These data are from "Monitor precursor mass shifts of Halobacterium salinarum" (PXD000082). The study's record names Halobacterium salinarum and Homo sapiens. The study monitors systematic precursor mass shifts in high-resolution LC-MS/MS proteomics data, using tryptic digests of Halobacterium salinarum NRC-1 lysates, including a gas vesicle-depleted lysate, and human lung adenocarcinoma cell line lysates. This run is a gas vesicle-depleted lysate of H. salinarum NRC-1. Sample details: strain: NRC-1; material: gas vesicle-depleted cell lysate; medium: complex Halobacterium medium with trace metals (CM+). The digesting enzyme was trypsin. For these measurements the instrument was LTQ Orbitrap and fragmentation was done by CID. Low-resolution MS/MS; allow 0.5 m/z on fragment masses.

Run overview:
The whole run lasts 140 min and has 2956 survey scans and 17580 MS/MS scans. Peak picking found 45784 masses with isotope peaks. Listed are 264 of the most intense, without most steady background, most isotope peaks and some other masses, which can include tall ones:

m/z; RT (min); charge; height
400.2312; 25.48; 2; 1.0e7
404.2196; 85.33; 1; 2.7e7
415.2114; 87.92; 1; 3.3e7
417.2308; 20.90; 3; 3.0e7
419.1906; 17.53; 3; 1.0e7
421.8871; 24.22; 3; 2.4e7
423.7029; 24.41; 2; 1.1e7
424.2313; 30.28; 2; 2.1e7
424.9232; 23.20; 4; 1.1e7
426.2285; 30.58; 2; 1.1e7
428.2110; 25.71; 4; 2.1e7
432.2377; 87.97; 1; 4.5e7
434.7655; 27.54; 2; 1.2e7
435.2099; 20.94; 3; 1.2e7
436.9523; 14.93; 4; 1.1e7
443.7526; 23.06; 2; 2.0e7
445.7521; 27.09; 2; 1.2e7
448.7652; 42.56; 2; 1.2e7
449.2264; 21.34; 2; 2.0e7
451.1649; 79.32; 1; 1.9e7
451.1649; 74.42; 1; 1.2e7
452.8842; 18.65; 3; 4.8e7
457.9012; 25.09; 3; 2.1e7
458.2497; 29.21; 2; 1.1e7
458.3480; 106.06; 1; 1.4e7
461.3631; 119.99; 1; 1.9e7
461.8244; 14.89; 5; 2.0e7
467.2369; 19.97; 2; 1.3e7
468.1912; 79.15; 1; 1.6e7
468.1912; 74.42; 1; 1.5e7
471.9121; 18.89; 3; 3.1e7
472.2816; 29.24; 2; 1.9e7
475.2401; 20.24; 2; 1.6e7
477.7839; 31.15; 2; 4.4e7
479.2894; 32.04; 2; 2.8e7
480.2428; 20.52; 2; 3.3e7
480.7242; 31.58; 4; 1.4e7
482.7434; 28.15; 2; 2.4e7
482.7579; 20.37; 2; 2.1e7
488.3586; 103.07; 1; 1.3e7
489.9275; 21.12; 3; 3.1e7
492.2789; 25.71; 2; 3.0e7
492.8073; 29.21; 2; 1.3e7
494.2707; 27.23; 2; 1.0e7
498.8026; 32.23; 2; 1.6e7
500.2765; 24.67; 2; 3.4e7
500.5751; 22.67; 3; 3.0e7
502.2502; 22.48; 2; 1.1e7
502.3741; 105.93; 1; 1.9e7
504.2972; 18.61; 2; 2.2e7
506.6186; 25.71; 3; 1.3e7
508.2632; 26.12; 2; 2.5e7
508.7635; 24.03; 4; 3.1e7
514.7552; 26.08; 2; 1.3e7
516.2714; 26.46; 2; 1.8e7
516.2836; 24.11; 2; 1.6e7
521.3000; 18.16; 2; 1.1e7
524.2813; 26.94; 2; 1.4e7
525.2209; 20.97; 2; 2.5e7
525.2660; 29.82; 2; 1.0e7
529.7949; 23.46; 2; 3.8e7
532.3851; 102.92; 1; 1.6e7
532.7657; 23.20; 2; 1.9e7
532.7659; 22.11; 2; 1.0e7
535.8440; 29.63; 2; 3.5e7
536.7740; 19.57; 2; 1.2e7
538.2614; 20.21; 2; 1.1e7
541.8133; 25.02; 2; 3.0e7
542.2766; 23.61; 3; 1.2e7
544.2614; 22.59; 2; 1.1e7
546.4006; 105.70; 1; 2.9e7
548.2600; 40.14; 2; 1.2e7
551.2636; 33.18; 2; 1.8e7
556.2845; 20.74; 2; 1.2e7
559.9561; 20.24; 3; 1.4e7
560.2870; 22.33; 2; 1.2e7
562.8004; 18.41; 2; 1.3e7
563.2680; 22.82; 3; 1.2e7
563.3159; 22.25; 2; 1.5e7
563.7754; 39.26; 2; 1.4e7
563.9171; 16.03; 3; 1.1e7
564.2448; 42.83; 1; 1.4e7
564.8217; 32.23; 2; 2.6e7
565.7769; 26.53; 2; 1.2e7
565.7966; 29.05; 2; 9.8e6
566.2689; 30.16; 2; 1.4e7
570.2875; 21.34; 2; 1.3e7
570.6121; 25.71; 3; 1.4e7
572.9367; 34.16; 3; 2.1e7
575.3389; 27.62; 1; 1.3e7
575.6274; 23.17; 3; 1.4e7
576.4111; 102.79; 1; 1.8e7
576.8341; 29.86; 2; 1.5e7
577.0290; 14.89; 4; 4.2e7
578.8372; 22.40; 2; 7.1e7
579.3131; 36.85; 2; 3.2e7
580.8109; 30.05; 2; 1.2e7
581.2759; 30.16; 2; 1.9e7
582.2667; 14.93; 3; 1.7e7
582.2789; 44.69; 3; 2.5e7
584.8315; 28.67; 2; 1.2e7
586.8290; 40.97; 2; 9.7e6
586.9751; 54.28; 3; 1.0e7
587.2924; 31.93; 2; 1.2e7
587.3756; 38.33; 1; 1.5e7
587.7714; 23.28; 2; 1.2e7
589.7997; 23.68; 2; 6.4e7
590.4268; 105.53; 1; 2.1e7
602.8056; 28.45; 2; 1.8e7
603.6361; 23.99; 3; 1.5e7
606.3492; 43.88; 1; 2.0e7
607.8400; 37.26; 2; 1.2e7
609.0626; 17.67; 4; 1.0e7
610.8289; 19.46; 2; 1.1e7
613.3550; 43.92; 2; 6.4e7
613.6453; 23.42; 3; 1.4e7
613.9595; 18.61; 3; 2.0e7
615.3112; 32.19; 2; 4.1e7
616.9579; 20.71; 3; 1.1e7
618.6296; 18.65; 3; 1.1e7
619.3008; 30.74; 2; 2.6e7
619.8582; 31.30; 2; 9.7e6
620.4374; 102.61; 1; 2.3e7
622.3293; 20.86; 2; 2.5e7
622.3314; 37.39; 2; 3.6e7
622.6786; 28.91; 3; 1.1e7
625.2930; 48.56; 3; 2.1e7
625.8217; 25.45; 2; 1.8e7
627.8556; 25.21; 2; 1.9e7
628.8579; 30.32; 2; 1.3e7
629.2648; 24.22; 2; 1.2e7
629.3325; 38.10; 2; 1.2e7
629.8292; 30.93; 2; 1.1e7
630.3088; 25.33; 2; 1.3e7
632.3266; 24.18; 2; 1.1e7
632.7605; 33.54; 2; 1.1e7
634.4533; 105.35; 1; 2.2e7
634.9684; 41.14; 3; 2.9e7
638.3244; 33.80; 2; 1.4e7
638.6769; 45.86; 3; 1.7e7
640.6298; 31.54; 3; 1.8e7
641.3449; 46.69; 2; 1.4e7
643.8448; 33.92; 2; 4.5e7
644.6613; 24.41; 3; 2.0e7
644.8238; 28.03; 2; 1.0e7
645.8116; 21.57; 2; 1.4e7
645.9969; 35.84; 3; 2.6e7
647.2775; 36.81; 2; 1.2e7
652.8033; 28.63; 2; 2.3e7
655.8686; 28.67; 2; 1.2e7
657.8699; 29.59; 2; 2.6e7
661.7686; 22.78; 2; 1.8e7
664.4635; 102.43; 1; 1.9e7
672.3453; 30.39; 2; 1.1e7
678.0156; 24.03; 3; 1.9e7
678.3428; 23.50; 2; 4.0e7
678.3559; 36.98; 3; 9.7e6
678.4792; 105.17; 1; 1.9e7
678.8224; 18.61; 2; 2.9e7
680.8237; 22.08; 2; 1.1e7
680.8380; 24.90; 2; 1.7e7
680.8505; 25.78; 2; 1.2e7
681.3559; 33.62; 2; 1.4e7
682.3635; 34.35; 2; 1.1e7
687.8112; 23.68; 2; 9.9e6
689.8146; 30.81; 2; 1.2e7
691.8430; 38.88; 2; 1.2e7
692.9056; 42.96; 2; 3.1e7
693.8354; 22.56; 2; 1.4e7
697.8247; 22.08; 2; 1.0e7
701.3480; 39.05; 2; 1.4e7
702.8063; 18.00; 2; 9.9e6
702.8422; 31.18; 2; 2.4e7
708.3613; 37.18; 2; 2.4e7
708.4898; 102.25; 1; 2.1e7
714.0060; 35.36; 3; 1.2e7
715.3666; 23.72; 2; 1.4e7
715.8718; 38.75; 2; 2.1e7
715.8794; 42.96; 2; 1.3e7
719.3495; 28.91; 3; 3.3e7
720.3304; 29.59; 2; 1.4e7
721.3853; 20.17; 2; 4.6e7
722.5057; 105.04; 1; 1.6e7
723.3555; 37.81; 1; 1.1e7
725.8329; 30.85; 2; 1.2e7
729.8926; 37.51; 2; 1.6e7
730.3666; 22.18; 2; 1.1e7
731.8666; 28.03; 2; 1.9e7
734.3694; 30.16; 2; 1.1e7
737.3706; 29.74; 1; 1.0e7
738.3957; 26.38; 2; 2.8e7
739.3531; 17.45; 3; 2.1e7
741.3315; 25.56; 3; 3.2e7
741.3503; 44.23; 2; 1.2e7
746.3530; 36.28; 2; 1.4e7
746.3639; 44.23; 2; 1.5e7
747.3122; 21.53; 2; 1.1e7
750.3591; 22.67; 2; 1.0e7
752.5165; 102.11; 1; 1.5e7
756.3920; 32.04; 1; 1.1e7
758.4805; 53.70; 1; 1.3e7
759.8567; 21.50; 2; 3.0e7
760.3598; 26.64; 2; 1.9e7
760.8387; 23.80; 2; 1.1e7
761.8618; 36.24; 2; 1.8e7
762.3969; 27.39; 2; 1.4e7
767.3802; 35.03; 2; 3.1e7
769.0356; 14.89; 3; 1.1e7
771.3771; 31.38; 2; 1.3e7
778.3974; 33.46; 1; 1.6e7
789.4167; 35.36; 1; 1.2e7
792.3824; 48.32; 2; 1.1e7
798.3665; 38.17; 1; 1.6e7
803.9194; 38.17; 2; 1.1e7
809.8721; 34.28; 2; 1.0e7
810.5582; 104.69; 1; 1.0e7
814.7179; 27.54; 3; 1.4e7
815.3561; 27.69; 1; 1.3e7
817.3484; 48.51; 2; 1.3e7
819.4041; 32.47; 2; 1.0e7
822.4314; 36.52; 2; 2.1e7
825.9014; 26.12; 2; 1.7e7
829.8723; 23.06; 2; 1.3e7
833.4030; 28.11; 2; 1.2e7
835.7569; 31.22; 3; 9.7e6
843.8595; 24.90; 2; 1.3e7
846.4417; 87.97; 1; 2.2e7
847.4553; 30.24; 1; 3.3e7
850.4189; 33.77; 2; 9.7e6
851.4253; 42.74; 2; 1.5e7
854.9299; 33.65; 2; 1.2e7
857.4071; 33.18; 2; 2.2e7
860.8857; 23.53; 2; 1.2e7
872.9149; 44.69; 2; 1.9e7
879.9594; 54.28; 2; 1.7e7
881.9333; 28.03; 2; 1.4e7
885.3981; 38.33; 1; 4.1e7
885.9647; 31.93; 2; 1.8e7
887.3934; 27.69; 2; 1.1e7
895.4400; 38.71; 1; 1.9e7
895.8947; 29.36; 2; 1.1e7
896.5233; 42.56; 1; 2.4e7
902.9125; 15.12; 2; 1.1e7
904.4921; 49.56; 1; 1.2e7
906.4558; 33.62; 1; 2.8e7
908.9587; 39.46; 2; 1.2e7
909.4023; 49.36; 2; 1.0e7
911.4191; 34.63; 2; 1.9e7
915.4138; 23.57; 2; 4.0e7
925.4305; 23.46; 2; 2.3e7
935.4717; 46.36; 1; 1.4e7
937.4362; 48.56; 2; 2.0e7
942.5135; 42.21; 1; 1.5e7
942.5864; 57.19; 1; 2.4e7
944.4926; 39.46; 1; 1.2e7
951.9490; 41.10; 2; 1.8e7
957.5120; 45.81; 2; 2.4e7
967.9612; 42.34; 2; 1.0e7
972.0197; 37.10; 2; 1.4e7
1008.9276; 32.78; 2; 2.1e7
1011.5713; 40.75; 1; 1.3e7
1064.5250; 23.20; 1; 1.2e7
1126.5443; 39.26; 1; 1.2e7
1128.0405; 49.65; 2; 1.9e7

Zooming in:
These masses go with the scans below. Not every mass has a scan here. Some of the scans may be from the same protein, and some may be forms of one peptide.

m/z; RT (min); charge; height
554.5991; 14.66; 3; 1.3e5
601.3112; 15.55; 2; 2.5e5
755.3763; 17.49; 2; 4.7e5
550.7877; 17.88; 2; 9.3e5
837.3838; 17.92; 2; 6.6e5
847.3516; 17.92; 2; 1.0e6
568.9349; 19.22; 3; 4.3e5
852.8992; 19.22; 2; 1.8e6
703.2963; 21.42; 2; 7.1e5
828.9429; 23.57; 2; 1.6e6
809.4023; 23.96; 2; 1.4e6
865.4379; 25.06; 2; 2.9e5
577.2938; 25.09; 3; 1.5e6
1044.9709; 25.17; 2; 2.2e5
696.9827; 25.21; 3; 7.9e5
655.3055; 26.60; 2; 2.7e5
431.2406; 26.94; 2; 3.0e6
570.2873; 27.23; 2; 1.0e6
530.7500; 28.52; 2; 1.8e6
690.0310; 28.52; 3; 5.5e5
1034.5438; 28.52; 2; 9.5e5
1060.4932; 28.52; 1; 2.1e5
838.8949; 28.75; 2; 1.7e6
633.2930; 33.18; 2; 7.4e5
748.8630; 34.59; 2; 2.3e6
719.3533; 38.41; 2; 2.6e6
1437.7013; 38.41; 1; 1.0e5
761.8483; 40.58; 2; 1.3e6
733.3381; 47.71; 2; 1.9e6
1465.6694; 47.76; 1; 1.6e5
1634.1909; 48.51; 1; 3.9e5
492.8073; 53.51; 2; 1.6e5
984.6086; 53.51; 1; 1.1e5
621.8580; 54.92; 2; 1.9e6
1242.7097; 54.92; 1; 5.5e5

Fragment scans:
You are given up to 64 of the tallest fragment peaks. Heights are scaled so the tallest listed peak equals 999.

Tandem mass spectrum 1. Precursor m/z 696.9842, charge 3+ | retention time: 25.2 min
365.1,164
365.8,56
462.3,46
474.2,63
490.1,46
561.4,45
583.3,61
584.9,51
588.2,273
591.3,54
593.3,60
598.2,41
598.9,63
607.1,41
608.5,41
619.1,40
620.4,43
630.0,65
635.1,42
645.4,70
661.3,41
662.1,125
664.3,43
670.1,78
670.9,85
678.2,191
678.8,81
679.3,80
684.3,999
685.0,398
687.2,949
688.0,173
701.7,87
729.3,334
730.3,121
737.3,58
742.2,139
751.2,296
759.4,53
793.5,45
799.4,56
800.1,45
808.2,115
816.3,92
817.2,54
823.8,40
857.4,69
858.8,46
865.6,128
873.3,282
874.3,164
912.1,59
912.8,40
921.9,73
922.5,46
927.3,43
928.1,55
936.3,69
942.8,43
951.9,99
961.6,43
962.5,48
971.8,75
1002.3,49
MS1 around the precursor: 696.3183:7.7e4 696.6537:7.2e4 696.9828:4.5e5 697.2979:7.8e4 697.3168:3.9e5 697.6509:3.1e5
Interpretation: GEDAYTHLDDDGLVNPETK, probability 95%
Matched peaks: [(474.2, "y(4)"), (588.2, "y(5)"), (678.2, "y(18)+++"), (687.2, "y(6)"), (701.7, "b(13)++"), (751.2, "b(14)++"), (808.2, "b(15)++"), (857.4, "y(8)"), (951.9, "y(17)++")]

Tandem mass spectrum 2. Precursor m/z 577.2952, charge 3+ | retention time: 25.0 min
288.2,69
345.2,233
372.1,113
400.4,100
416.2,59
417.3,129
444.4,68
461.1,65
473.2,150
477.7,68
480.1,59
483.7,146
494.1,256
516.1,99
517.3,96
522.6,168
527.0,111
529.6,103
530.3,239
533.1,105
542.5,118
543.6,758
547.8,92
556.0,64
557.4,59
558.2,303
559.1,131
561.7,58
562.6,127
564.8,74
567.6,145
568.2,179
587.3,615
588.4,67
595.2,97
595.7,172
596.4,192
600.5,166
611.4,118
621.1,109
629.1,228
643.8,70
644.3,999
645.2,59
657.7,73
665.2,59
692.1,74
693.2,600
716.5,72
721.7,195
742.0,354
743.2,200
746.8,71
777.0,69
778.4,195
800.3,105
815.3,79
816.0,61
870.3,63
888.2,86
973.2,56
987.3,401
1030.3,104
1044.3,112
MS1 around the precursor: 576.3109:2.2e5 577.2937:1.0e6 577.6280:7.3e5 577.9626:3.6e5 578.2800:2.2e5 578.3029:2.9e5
Interpretation: MYEHDVIVVGGGGAGLR, probability 99%
Matched peaks: [(288.2, "y(2)"), (345.2, "y(3)"), (372.1, "y(9)++"), (416.2, "y(4)"), (473.2, "y(5)"), (530.3, "y(6)"), (543.6, "b(9)++"), (587.3, "y(7)"), (588.4, "y(7) isotope"), (629.1, "b(12)++"), (644.3, "y(8)"), (645.2, "y(8) isotope"), (693.2, "b(14)++"), (721.7, "b(15)++"), (778.4, "b(16)++"), (870.3, "b(7)-H2O"), (987.3, "b(8)")]

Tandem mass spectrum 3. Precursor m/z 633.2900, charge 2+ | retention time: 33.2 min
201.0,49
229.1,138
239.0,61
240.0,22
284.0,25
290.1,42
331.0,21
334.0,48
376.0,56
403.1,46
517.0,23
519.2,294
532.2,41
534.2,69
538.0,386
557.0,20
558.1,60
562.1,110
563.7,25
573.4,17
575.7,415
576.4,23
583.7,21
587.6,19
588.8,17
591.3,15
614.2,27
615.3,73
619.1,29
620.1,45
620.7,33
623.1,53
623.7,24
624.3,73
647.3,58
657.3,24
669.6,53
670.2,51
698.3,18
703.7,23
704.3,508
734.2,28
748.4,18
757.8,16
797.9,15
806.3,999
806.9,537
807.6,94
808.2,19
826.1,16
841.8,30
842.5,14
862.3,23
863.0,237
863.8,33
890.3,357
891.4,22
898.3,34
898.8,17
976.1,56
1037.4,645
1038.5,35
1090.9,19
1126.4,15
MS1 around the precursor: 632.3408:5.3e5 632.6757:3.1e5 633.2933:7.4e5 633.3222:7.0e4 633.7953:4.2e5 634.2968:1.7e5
Interpretation: VEFWGDEIDR, probability 90%
Matched peaks: [(201.0, "a(2)"), (229.1, "b(2)"), (290.1, "y(2)"), (376.0, "b(3)"), (403.1, "y(3)"), (519.2, "y(8)++"), (532.2, "y(4)"), (534.2, "a(4)"), (562.1, "b(4)"), (583.7, "y(9)++"), (619.1, "b(5)"), (624.3, "precursor-H2O++"), (647.3, "y(5)"), (704.3, "y(6)"), (734.2, "b(6)"), (863.0, "b(7)"), (863.8, "b(7) isotope"), (890.3, "y(7)"), (891.4, "y(7) isotope"), (1037.4, "y(8)"), (1038.5, "y(8) isotope")]

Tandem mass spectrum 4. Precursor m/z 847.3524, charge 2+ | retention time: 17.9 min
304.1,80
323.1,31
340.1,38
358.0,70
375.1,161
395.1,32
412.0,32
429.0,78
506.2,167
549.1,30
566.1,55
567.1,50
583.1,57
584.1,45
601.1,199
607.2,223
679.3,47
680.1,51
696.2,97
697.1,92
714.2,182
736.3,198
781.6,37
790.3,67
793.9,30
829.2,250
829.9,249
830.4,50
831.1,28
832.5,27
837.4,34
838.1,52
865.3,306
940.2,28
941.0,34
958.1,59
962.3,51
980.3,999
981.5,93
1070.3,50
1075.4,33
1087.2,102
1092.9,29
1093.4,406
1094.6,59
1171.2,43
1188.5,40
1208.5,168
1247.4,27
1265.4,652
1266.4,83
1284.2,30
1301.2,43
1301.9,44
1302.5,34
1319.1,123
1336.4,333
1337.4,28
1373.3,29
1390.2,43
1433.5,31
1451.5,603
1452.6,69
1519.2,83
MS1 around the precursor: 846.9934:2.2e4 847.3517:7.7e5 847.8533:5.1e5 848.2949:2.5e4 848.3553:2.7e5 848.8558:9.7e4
Interpretation: NQDAGDIDEETMAER, probability 99%
Matched peaks: [(304.1, "y(2)"), (340.1, "b(3)-H2O"), (358.0, "b(3)"), (375.1, "y(3)"), (412.0, "b(4)-NH3"), (429.0, "b(4)"), (506.2, "y(4)"), (583.1, "b(6)-H2O"), (601.1, "b(6)"), (607.2, "y(5)"), (696.2, "b(7)-H2O"), (714.2, "b(7)"), (736.3, "y(6)"), (790.3, "y(14)++"), (829.2, "b(8)"), (865.3, "y(7)"), (940.2, "b(9)-H2O"), (962.3, "y(8)-H2O"), (980.3, "y(8)"), (981.5, "y(8) isotope"), (1070.3, "b(10)-NH3"), (1075.4, "y(9)-H2O"), (1087.2, "b(10)"), (1093.4, "y(9)"), (1094.6, "y(9) isotope"), (1188.5, "b(11)"), (1208.5, "y(10)"), (1247.4, "y(11)-H2O"), (1265.4, "y(11)"), (1266.4, "y(11) isotope"), (1302.5, "b(12)-NH3"), (1336.4, "y(12)"), (1337.4, "y(12) isotope"), (1373.3, "b(13)-NH3"), (1433.5, "y(13)-H2O"), (1451.5, "y(13)"), (1452.6, "y(13) isotope")]

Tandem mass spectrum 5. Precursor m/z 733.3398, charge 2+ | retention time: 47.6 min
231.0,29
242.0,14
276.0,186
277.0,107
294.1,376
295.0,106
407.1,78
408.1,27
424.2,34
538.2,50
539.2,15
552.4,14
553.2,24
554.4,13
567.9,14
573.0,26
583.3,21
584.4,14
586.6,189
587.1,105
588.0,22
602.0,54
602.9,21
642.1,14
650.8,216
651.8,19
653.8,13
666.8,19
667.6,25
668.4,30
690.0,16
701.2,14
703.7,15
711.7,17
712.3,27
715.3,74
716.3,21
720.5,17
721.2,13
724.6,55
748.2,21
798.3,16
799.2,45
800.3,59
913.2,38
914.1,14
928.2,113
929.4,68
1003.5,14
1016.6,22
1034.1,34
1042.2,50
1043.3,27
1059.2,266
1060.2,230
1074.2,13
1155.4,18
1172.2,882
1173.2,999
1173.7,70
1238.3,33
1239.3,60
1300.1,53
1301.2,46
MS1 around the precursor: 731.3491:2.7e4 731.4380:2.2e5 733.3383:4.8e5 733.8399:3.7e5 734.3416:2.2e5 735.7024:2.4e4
Interpretation: AGVPVEDMEMIQF, probability 99%
Matched peaks: [(276.0, "y(2)-H2O"), (294.1, "y(2)"), (407.1, "y(3)"), (408.1, "y(3) isotope"), (424.2, "b(5)"), (538.2, "y(4)"), (539.2, "y(4) isotope"), (553.2, "b(6)"), (668.4, "b(7)"), (799.2, "b(8)"), (913.2, "y(7)"), (914.1, "y(7) isotope"), (928.2, "b(9)"), (1042.2, "y(8)"), (1043.3, "y(8) isotope"), (1059.2, "b(10)"), (1172.2, "b(11)"), (1238.3, "y(10)")]

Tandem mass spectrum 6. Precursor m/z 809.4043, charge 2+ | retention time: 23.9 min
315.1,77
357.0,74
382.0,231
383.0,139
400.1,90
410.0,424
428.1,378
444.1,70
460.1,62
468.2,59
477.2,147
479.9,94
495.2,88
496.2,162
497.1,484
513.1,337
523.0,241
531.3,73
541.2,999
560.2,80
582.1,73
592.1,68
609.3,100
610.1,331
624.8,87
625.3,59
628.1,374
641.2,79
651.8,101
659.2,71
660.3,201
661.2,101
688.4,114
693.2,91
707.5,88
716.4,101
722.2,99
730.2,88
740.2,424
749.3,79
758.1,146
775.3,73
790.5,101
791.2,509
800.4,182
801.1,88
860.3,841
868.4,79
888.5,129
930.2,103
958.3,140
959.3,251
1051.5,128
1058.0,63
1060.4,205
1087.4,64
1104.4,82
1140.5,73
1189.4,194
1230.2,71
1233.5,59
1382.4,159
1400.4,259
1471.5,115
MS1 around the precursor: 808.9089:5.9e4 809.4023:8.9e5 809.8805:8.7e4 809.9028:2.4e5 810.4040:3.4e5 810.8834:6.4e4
Interpretation: DVTIETVGDQGDGIAK, probability 99%
Matched peaks: [(560.2, "y(6)"), (641.2, "b(6)-H2O"), (651.8, "y(13)++"), (659.2, "b(6)"), (688.4, "y(7)"), (693.2, "y(14)-H2O++"), (730.2, "a(7)"), (740.2, "b(7)-H2O"), (800.4, "precursor-H2O++"), (860.3, "y(9)"), (930.2, "b(9)"), (959.3, "y(10)"), (1060.4, "y(11)"), (1087.4, "a(11)"), (1189.4, "y(12)"), (1382.4, "b(14)-H2O"), (1400.4, "b(14)"), (1471.5, "b(15)")]

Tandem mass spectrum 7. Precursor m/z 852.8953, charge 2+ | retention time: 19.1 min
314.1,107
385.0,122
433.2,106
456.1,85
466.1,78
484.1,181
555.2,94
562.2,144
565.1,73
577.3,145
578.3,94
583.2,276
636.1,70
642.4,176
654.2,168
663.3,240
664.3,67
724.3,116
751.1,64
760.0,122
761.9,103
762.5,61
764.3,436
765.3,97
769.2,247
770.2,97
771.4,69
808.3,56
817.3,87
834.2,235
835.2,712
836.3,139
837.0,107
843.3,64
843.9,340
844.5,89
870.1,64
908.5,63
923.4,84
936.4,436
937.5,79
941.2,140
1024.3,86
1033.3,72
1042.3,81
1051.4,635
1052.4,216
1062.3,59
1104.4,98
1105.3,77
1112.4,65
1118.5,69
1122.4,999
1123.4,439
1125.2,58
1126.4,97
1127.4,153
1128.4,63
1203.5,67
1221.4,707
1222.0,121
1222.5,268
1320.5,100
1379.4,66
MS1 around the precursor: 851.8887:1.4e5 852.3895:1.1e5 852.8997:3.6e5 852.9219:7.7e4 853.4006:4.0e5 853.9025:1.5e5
Interpretation: APTDVVADTATTEEER, probability 90%
Matched peaks: [(385.0, "b(4)"), (433.2, "y(3)"), (456.1, "a(5)"), (466.1, "b(5)-H2O"), (484.1, "b(5)"), (555.2, "a(6)"), (562.2, "y(4)"), (565.1, "b(6)-H2O"), (583.2, "b(6)"), (636.1, "b(7)-H2O"), (654.2, "b(7)"), (663.3, "y(5)"), (664.3, "y(5) isotope"), (764.3, "y(6)"), (765.3, "y(6) isotope"), (769.2, "b(8)"), (770.2, "b(8) isotope"), (808.3, "y(15)-H2O++"), (817.3, "y(7)-H2O or y(15)++"), (835.2, "y(7)"), (836.3, "y(7) isotope"), (843.9, "precursor-H2O++"), (923.4, "b(10)-H2O"), (936.4, "y(8)"), (937.5, "y(8) isotope"), (1033.3, "y(9)-H2O"), (1042.3, "b(11)"), (1051.4, "y(9)"), (1052.4, "y(9) isotope"), (1104.4, "y(10)-H2O"), (1122.4, "y(10)"), (1123.4, "y(10) isotope"), (1203.5, "y(11)-H2O"), (1221.4, "y(11)"), (1320.5, "y(12)")]

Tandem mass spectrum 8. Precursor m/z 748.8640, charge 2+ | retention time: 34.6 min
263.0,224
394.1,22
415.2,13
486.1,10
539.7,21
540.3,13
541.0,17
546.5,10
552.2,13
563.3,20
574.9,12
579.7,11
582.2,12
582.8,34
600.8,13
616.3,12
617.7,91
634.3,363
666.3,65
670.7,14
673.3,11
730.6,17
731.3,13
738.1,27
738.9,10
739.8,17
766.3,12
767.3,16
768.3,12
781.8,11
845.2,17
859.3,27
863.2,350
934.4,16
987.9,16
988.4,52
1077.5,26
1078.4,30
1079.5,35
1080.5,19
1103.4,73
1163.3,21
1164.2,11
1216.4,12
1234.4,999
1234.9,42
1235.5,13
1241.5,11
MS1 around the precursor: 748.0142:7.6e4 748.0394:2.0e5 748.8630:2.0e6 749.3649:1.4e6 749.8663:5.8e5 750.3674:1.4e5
Interpretation: GVVGHLAPQEDMPF, probability 99%
Matched peaks: [(263.0, "y(2)"), (394.1, "y(3)"), (563.3, "b(6)"), (617.7, "b(12)++"), (634.3, "b(7)"), (666.3, "b(13)++"), (731.3, "b(8)"), (859.3, "b(9)"), (863.2, "y(7)"), (988.4, "b(10)"), (1103.4, "b(11)"), (1234.4, "b(12)")]

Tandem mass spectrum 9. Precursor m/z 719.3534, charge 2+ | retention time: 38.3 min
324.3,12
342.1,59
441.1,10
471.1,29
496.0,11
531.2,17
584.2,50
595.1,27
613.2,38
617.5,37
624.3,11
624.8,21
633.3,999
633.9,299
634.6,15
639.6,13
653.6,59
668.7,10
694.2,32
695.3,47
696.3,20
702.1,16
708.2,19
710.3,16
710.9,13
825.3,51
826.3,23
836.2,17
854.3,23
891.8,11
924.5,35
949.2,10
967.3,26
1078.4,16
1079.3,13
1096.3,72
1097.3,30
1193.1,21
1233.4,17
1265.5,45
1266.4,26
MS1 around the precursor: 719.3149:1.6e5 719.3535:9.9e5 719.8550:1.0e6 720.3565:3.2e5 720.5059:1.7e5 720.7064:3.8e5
Interpretation: TAPDEVIQLEHW, probability 99%
Matched peaks: [(342.1, "y(2)"), (471.1, "y(3)"), (584.2, "y(4)"), (595.1, "b(6)-H2O"), (613.2, "b(6)"), (633.3, "y(10)++"), (694.2, "y(5)-H2O"), (695.3, "y(5)-NH3"), (696.3, "y(5)-NH3 isotope"), (825.3, "y(6)"), (854.3, "b(8)"), (924.5, "y(7)"), (967.3, "b(9)"), (1265.5, "y(10)"), (1266.4, "y(10) isotope")]

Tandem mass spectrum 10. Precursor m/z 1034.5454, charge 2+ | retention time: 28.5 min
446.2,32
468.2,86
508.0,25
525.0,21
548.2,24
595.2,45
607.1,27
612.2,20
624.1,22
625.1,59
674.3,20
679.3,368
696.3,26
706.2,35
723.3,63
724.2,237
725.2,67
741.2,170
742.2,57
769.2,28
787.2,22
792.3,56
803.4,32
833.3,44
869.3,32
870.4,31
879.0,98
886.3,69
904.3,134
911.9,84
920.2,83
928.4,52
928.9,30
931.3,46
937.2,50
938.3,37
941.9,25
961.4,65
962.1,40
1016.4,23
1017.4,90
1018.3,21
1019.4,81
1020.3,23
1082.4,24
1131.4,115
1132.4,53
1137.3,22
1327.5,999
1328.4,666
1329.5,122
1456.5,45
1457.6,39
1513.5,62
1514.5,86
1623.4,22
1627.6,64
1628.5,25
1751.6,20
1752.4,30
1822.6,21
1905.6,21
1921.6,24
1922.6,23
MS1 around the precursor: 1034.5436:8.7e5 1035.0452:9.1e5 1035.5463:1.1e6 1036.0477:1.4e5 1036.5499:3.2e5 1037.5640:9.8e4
Interpretation: LVVENGEPVVTQEEVEAVK, probability 99%
Matched peaks: [(595.2, "b(6)-NH3"), (612.2, "b(6)"), (674.3, "y(6)"), (723.3, "b(7)-H2O"), (724.2, "b(7)-NH3"), (725.2, "b(7)-NH3 isotope"), (741.2, "b(7)"), (742.2, "b(7) isotope"), (803.4, "y(7)"), (879.0, "y(16)++"), (928.4, "y(17)++"), (931.3, "y(8)"), (937.2, "b(9)"), (938.3, "b(9) isotope"), (1019.4, "b(10)-NH3"), (1020.3, "b(10)-NH3 isotope"), (1131.4, "y(10)"), (1132.4, "y(10) isotope"), (1137.3, "b(11)"), (1327.5, "y(12)"), (1328.4, "y(12) isotope"), (1456.5, "y(13)"), (1457.6, "y(13) isotope"), (1513.5, "y(14)"), (1627.6, "y(15)"), (1628.5, "y(15) isotope"), (1751.6, "b(16)")]

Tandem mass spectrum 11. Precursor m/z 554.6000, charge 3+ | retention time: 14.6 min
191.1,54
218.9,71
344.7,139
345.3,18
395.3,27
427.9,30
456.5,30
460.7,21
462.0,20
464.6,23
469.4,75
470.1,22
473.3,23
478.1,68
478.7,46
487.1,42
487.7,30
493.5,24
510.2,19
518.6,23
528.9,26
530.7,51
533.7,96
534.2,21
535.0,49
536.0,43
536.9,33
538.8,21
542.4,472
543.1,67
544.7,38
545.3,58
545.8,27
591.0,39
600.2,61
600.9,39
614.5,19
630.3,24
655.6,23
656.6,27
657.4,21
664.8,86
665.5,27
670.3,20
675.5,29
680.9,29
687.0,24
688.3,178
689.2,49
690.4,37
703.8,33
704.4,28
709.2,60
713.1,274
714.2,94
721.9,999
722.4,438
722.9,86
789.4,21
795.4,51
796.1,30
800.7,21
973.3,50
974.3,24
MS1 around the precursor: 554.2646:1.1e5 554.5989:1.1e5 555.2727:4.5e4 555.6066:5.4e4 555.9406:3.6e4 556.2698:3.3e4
Interpretation: AFNEDHGTTPTTIEK isolated at M+1, probability 99%
Matched peaks: [(191.1, "a(2)"), (218.9, "b(2)"), (344.7, "y(6)++"), (395.3, "y(7)++"), (533.7, "y(10)-H2O++"), (542.4, "y(10)++"), (600.2, "y(11)++"), (664.8, "y(12)++"), (670.3, "y(6)-H2O"), (688.3, "y(6)"), (689.2, "y(6) isotope"), (713.1, "y(13)-H2O++ or y(13)-NH3++"), (721.9, "y(13)++"), (789.4, "y(7)"), (795.4, "y(14)++"), (973.3, "b(9)"), (974.3, "b(9) isotope")]

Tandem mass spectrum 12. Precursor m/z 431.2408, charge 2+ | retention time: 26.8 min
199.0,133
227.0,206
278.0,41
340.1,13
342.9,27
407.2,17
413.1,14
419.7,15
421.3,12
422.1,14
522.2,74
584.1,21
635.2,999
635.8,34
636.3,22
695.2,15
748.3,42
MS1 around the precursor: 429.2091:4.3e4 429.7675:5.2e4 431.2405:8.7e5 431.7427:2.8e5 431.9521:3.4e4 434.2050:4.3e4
Interpretation: LLLDEMK, probability 99%
Matched peaks: [(199.0, "a(2)"), (227.0, "b(2)"), (278.0, "y(2)"), (522.2, "y(4)"), (584.1, "b(5)"), (635.2, "y(5)"), (748.3, "y(6)")]

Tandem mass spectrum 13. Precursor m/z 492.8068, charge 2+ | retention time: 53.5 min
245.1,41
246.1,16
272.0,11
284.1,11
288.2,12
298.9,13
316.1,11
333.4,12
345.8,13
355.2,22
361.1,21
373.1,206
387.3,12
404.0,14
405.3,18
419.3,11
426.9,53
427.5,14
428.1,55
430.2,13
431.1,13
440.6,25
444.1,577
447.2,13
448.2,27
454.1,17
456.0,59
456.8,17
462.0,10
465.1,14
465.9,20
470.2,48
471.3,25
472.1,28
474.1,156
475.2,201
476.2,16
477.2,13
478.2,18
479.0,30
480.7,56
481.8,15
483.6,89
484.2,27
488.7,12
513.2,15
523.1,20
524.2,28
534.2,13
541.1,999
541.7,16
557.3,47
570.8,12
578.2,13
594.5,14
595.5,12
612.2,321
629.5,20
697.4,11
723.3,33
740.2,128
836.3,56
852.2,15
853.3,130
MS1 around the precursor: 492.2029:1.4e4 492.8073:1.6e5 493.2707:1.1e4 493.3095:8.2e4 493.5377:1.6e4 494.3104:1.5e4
Interpretation: LSNLIAQLL, probability 98%
Matched peaks: [(245.1, "y(2)"), (355.2, "y(3)-H2O"), (373.1, "y(3)"), (428.1, "b(4)"), (444.1, "y(4)"), (483.6, "precursor-H2O++"), (523.1, "b(5)-H2O"), (524.2, "b(5)-NH3"), (541.1, "b(5)"), (557.3, "y(5)"), (612.2, "b(6)"), (723.3, "b(7)-NH3"), (740.2, "b(7)"), (836.3, "b(8)-NH3"), (853.3, "b(8)")]

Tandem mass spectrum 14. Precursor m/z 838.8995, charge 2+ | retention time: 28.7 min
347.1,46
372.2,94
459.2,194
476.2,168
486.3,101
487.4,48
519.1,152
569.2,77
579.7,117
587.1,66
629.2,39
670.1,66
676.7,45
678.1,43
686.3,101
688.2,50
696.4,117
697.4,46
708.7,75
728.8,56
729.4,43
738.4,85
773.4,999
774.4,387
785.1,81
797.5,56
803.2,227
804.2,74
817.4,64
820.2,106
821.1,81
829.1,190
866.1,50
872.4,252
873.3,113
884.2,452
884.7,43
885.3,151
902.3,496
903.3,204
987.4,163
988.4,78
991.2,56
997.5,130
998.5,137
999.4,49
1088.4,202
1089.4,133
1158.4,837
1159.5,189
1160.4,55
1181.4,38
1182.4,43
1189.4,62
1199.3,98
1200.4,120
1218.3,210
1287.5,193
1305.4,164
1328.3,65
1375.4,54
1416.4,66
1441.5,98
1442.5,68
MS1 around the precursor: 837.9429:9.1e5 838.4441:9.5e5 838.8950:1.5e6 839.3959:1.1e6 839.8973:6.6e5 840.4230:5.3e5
Interpretation: FLEEPEDMGGLSPQK, probability 75%
Matched peaks: [(372.2, "y(3) or b(3)-H2O"), (459.2, "y(4)"), (519.1, "b(4)"), (579.7, "y(11)++"), (629.2, "y(6)"), (686.3, "y(7)"), (708.7, "y(13)++"), (817.4, "y(8)"), (991.2, "b(8)"), (1158.4, "y(11)"), (1159.5, "y(11) isotope"), (1200.4, "b(11)-H2O"), (1218.3, "b(11)"), (1287.5, "y(12) or b(12)-H2O"), (1305.4, "b(12)"), (1416.4, "y(13)")]

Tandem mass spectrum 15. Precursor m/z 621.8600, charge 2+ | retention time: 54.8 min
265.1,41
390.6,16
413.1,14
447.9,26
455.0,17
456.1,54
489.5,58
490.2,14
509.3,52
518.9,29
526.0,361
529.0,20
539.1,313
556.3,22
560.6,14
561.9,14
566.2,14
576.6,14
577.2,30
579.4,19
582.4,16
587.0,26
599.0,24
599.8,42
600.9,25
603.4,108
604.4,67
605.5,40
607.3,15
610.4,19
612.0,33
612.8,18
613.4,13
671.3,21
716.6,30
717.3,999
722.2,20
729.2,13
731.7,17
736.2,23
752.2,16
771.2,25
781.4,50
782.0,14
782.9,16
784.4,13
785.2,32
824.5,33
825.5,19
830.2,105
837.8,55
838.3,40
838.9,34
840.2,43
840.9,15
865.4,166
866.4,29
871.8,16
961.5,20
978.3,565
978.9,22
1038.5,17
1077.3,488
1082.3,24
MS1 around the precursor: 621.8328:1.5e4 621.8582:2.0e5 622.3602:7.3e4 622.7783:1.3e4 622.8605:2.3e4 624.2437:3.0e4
Interpretation: LGGNALPELIVF, probability 99%
Matched peaks: [(265.1, "y(2)"), (526.0, "b(6)"), (717.3, "y(6)"), (830.2, "y(7)"), (865.4, "b(9)"), (866.4, "b(9) isotope"), (978.3, "b(10)"), (1077.3, "b(11)")]

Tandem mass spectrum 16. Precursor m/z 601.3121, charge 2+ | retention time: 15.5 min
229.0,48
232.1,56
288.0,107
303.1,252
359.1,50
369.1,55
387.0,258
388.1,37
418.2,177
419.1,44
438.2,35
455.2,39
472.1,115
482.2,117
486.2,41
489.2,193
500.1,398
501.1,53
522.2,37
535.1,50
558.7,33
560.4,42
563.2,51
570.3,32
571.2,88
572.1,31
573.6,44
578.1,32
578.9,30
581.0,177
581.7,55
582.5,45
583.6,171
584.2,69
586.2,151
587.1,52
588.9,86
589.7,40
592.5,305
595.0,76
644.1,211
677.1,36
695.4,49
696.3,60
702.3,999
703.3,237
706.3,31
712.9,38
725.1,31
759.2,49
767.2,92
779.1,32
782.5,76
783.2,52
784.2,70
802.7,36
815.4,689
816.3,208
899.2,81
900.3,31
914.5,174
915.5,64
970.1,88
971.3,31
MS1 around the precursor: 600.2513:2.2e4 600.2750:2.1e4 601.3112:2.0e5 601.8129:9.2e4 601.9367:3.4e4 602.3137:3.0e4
Interpretation: TGEVIVNADAGR, probability 99%
Matched peaks: [(232.1, "y(2)"), (288.0, "b(3)"), (303.1, "y(3)"), (359.1, "a(4)"), (369.1, "b(4)-H2O"), (387.0, "b(4)"), (388.1, "b(4) isotope"), (418.2, "y(4)"), (419.1, "y(4) isotope"), (472.1, "y(5)-NH3"), (482.2, "b(5)-H2O"), (489.2, "y(5)"), (500.1, "b(5)"), (501.1, "b(5) isotope"), (522.2, "y(10)++"), (586.2, "y(6)-NH3"), (587.1, "y(6)-NH3 isotope"), (592.5, "precursor-H2O++"), (696.3, "b(7)-NH3"), (702.3, "y(7)"), (703.3, "y(7) isotope"), (815.4, "y(8)"), (816.3, "y(8) isotope"), (899.2, "b(9)"), (900.3, "b(9) isotope"), (914.5, "y(9)"), (915.5, "y(9) isotope")]

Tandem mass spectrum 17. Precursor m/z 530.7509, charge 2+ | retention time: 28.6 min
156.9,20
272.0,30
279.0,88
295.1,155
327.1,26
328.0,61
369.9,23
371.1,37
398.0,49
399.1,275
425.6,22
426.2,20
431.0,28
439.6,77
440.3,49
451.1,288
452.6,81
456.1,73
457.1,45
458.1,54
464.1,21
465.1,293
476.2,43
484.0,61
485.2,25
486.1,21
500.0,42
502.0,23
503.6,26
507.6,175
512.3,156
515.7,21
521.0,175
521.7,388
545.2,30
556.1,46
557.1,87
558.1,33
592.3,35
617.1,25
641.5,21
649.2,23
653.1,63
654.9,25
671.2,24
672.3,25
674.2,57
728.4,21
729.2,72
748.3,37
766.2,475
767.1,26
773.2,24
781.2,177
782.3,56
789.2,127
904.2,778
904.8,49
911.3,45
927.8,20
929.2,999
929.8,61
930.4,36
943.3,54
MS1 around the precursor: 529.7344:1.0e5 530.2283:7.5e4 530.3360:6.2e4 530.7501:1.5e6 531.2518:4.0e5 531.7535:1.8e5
Interpretation: GVDDEHIYL, probability 99%
Matched peaks: [(156.9, "b(2)"), (272.0, "b(3)"), (295.1, "y(2)"), (452.6, "y(7)++"), (465.1, "b(8)++"), (521.7, "precursor-H2O++"), (545.2, "y(4)"), (653.1, "b(6)"), (674.2, "y(5)"), (748.3, "b(7)-H2O"), (766.2, "b(7)"), (767.1, "b(7) isotope"), (789.2, "y(6)"), (904.2, "y(7)"), (911.3, "b(8)-H2O"), (929.2, "b(8)")]

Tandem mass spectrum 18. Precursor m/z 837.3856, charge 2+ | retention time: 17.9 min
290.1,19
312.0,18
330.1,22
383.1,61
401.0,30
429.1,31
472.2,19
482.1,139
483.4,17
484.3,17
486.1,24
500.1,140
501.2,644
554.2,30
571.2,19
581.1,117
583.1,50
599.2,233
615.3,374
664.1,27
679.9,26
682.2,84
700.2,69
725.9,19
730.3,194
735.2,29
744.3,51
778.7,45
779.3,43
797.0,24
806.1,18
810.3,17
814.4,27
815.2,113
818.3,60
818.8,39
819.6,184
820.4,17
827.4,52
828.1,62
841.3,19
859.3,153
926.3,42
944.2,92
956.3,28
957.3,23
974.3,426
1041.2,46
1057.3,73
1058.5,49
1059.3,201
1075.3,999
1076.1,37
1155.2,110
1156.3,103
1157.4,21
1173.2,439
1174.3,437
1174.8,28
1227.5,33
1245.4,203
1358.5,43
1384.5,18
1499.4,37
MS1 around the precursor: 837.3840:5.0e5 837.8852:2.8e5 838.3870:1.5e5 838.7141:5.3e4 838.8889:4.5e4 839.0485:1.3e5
Interpretation: VSELAVTDEDNPNDR, probability 99%
Matched peaks: [(290.1, "y(2)"), (401.0, "a(4)"), (429.1, "b(4)"), (482.1, "b(5)-H2O"), (500.1, "b(5)"), (501.2, "y(4)"), (581.1, "b(6)-H2O"), (599.2, "b(6)"), (615.3, "y(5)"), (679.9, "y(12)++"), (682.2, "b(7)-H2O"), (700.2, "b(7)"), (730.3, "y(6)"), (744.3, "y(13)++"), (815.2, "b(8)"), (859.3, "y(7)"), (926.3, "b(9)-H2O"), (944.2, "b(9)"), (956.3, "y(8)-H2O"), (974.3, "y(8)"), (1041.2, "b(10)-H2O"), (1057.3, "y(9)-H2O"), (1059.3, "b(10)"), (1075.3, "y(9)"), (1076.1, "y(9) isotope"), (1155.2, "b(11)-H2O"), (1173.2, "b(11)"), (1174.3, "y(10)"), (1227.5, "y(11)-H2O"), (1245.4, "y(11)"), (1358.5, "y(12)"), (1384.5, "b(13)"), (1499.4, "b(14)")]

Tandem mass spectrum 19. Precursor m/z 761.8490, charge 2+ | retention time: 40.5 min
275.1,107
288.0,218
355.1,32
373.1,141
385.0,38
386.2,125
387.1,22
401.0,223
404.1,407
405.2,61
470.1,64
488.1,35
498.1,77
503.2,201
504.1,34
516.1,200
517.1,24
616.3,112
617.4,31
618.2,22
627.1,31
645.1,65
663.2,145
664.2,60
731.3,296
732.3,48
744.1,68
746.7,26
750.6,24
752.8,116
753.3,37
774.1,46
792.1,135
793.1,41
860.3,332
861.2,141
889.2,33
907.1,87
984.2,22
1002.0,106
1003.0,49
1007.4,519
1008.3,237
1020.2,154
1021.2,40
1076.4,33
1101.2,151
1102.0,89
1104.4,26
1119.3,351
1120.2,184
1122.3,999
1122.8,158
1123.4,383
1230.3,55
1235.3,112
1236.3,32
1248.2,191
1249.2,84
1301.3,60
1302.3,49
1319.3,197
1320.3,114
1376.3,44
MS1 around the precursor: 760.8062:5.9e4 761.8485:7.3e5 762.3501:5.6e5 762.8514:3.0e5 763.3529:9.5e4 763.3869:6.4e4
Interpretation: N[Deamidated]GDIDFEDLVEAGK, probability 99%
Matched peaks: [(275.1, "y(3)"), (288.0, "b(3)"), (373.1, "a(4)"), (386.2, "y(4)-H2O"), (401.0, "b(4)"), (404.1, "y(4)"), (405.2, "y(4) isotope"), (488.1, "a(5)"), (498.1, "b(5)-H2O"), (503.2, "y(5)"), (516.1, "b(5)"), (517.1, "b(5) isotope"), (616.3, "y(6)"), (617.4, "y(6) isotope"), (645.1, "b(6)-H2O"), (663.2, "b(6)"), (664.2, "b(6) isotope"), (731.3, "y(7)"), (732.3, "y(7) isotope"), (752.8, "precursor-H2O++"), (774.1, "b(7)-H2O"), (792.1, "b(7)"), (793.1, "b(7) isotope"), (860.3, "y(8)"), (861.2, "y(8) isotope"), (889.2, "b(8)-H2O"), (907.1, "b(8)"), (1007.4, "y(9)"), (1008.3, "y(9) isotope"), (1020.2, "b(9)"), (1021.2, "b(9) isotope"), (1101.2, "b(10)-H2O"), (1102.0, "b(10)-H2O isotope"), (1104.4, "y(10)-H2O"), (1119.3, "b(10)"), (1120.2, "b(10) isotope"), (1122.3, "y(10)"), (1230.3, "b(11)-H2O"), (1235.3, "y(11)"), (1236.3, "y(11) isotope"), (1248.2, "b(11)"), (1249.2, "b(11) isotope"), (1319.3, "b(12)"), (1320.3, "b(12) isotope"), (1376.3, "b(13)")]

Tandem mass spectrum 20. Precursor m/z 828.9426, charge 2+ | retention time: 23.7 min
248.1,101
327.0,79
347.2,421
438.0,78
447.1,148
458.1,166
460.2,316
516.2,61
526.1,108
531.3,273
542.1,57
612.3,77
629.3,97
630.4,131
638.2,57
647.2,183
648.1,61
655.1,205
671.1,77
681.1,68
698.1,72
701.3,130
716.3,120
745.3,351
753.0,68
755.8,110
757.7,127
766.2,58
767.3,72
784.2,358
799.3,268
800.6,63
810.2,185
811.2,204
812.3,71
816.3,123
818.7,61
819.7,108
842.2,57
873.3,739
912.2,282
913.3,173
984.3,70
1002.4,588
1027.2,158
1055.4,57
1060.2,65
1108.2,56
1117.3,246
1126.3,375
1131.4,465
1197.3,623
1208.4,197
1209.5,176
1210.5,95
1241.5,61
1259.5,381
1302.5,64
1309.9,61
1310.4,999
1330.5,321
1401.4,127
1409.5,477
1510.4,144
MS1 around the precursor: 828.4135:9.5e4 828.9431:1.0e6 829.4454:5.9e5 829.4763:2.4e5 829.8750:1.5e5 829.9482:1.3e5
Interpretation: AAIAAQEEGADVAIVTK, probability 99%
Matched peaks: [(248.1, "y(2)"), (327.0, "b(4)"), (347.2, "y(3)"), (460.2, "y(4)"), (526.1, "b(6)"), (531.3, "y(5)"), (612.3, "y(6)-H2O"), (630.4, "y(6) or y(12)++"), (638.2, "b(7)-NH3"), (655.1, "b(7)"), (701.3, "y(14)++"), (745.3, "y(7)"), (757.7, "y(15)++"), (766.2, "b(8)-H2O"), (767.3, "b(8)-NH3"), (784.2, "b(8)"), (799.3, "y(8)-NH3"), (816.3, "y(8)"), (819.7, "precursor-H2O++"), (873.3, "y(9)"), (912.2, "b(10)"), (913.3, "b(10) isotope"), (984.3, "y(10)-H2O"), (1002.4, "y(10)"), (1027.2, "b(11)"), (1108.2, "b(12)-H2O"), (1126.3, "b(12)"), (1131.4, "y(11)"), (1197.3, "b(13)"), (1241.5, "y(12)-H2O"), (1259.5, "y(12)"), (1310.4, "b(14)"), (1330.5, "y(13)"), (1409.5, "b(15)")]

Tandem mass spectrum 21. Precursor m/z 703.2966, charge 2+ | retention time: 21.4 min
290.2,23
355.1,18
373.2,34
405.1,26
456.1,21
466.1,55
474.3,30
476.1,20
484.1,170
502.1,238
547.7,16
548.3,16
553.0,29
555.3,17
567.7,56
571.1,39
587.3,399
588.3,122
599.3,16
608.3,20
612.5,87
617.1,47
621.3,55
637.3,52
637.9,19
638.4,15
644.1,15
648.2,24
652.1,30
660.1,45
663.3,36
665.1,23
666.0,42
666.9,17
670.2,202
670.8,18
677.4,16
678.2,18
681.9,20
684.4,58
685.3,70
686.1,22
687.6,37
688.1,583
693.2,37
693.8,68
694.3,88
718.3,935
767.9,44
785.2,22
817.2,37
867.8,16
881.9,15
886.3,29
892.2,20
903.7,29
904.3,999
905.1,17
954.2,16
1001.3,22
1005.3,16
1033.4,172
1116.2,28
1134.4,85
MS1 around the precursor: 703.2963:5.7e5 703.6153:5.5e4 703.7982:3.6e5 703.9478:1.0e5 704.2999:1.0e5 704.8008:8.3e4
Interpretation: GDVTEWPTDDDR, probability 99%
Matched peaks: [(290.2, "y(2)"), (373.2, "b(4)"), (405.1, "y(3)"), (474.3, "a(5)"), (484.1, "b(5)-H2O"), (502.1, "b(5) or y(4)-H2O"), (567.7, "y(9)++"), (621.3, "y(5)"), (670.2, "b(6)-H2O"), (688.1, "b(6)"), (694.3, "precursor-H2O++"), (718.3, "y(6)"), (785.2, "b(7)"), (904.3, "y(7)"), (905.1, "y(7) isotope"), (1001.3, "b(9)"), (1033.4, "y(8)"), (1134.4, "y(9)")]

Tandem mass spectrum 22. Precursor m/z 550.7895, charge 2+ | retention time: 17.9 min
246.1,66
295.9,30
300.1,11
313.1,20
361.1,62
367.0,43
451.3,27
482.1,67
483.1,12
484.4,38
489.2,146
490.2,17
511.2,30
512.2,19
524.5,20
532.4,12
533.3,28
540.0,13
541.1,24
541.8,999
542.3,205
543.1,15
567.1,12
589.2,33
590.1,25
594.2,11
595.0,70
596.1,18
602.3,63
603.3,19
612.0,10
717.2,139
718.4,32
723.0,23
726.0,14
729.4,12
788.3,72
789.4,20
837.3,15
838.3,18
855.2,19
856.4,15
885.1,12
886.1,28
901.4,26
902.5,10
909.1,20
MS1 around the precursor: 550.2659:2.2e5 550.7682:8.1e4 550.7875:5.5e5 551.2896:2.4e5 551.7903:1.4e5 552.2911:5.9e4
Interpretation: QALADIQDAR, probability 99%
Matched peaks: [(246.1, "y(2)"), (313.1, "b(3)"), (361.1, "y(3)"), (451.3, "y(8)++"), (482.1, "b(5)-NH3"), (483.1, "b(5)-NH3 isotope"), (489.2, "y(4)"), (490.2, "y(4) isotope"), (541.8, "precursor-H2O++"), (602.3, "y(5)"), (603.3, "y(5) isotope"), (717.2, "y(6)"), (718.4, "y(6) isotope"), (788.3, "y(7)"), (789.4, "y(7) isotope"), (901.4, "y(8)"), (902.5, "y(8) isotope")]

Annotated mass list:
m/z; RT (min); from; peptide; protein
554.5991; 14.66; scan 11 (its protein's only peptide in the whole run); AFNEDHGTTPTTIEK isolated at M+1; uvrB (rests on one peptide)
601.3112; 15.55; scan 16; TGEVIVNADAGR; rpo2C
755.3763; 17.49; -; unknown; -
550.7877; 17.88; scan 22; QALADIQDAR; sdhA
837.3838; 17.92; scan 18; VSELAVTDEDNPNDR; sdhA
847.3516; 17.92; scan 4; NQDAGDIDEETMAER; thyX
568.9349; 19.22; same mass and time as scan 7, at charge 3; APTDVVADTATTEEER; sdhA
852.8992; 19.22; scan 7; APTDVVADTATTEEER; sdhA
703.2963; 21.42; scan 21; GDVTEWPTDDDR; Uncharacterized protein (Q9HNT0)
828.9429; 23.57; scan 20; AAIAAQEEGADVAIVTK; sdhA
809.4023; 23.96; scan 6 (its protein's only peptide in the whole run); DVTIETVGDQGDGIAK; TRAM domain protein (O54562) (rests on one peptide)
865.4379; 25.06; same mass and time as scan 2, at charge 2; MYEHDVIVVGGGGAGLR; sdhA
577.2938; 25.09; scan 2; MYEHDVIVVGGGGAGLR; sdhA
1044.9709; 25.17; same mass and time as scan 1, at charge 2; GEDAYTHLDDDGLVNPETK; rpo2C
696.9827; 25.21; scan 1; GEDAYTHLDDDGLVNPETK; rpo2C
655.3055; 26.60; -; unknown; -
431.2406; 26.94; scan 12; LLLDEMK; rpo2C
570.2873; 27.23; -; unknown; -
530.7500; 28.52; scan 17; GVDDEHIYL; sdhA
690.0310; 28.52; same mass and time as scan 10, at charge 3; LVVENGEPVVTQEEVEAVK; rpo2C
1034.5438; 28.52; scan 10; LVVENGEPVVTQEEVEAVK; rpo2C
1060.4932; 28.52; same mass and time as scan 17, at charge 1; GVDDEHIYL; sdhA
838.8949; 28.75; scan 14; FLEEPEDMGGLSPQK (uncertain); rpo2C, if the peptide is right
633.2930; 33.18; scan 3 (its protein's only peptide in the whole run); VEFWGDEIDR; uvrB (rests on one peptide)
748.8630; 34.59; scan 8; GVVGHLAPQEDMPF; rpo2C
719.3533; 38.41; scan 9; TAPDEVIQLEHW; sdhA
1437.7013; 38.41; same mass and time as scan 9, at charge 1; TAPDEVIQLEHW; sdhA
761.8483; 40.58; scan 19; N[Deamidated]GDIDFEDLVEAGK; rpo2C
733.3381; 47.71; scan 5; AGVPVEDMEMIQF; sdhA
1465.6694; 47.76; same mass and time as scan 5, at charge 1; AGVPVEDMEMIQF; sdhA
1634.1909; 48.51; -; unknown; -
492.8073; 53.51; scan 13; LSNLIAQLL; thyX
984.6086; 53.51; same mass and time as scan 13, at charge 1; LSNLIAQLL; thyX
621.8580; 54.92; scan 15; LGGNALPELIVF; sdhA
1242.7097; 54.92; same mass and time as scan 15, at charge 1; LGGNALPELIVF; sdhA

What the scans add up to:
- Scans 1, 8, 10, 12, 16 and 19: 6 peptides of DNA-directed RNA polymerase subunit Rpo2C (rpo2C, P0CX03). These scans cover residues 50-61, 67-99, 272-290, 375-388 and 588-594 of its 608 residues. Scan 14 may belong here too.
- Scans 2, 5, 7, 9, 15, 17, 18, 20 and 22: 9 peptides of succinate dehydrogenase (sdhA, Q9HQ66). These scans cover residues 1-34, 85-96, 153-167, 222-234, 297-305, 382-393, 454-469 and 508-517 of its 615 residues.
- Scans 3 and 11: 2 peptides of UvrABC system protein B (uvrB, Q9HMT9). These scans cover residues 227-236 and 589-603 of its 689 residues.
- Scans 4 and 13: 2 peptides of Flavin-dependent thymidylate synthase (thyX, Q9HQ52). These scans cover residues 50-58 and 133-147 of its 247 residues.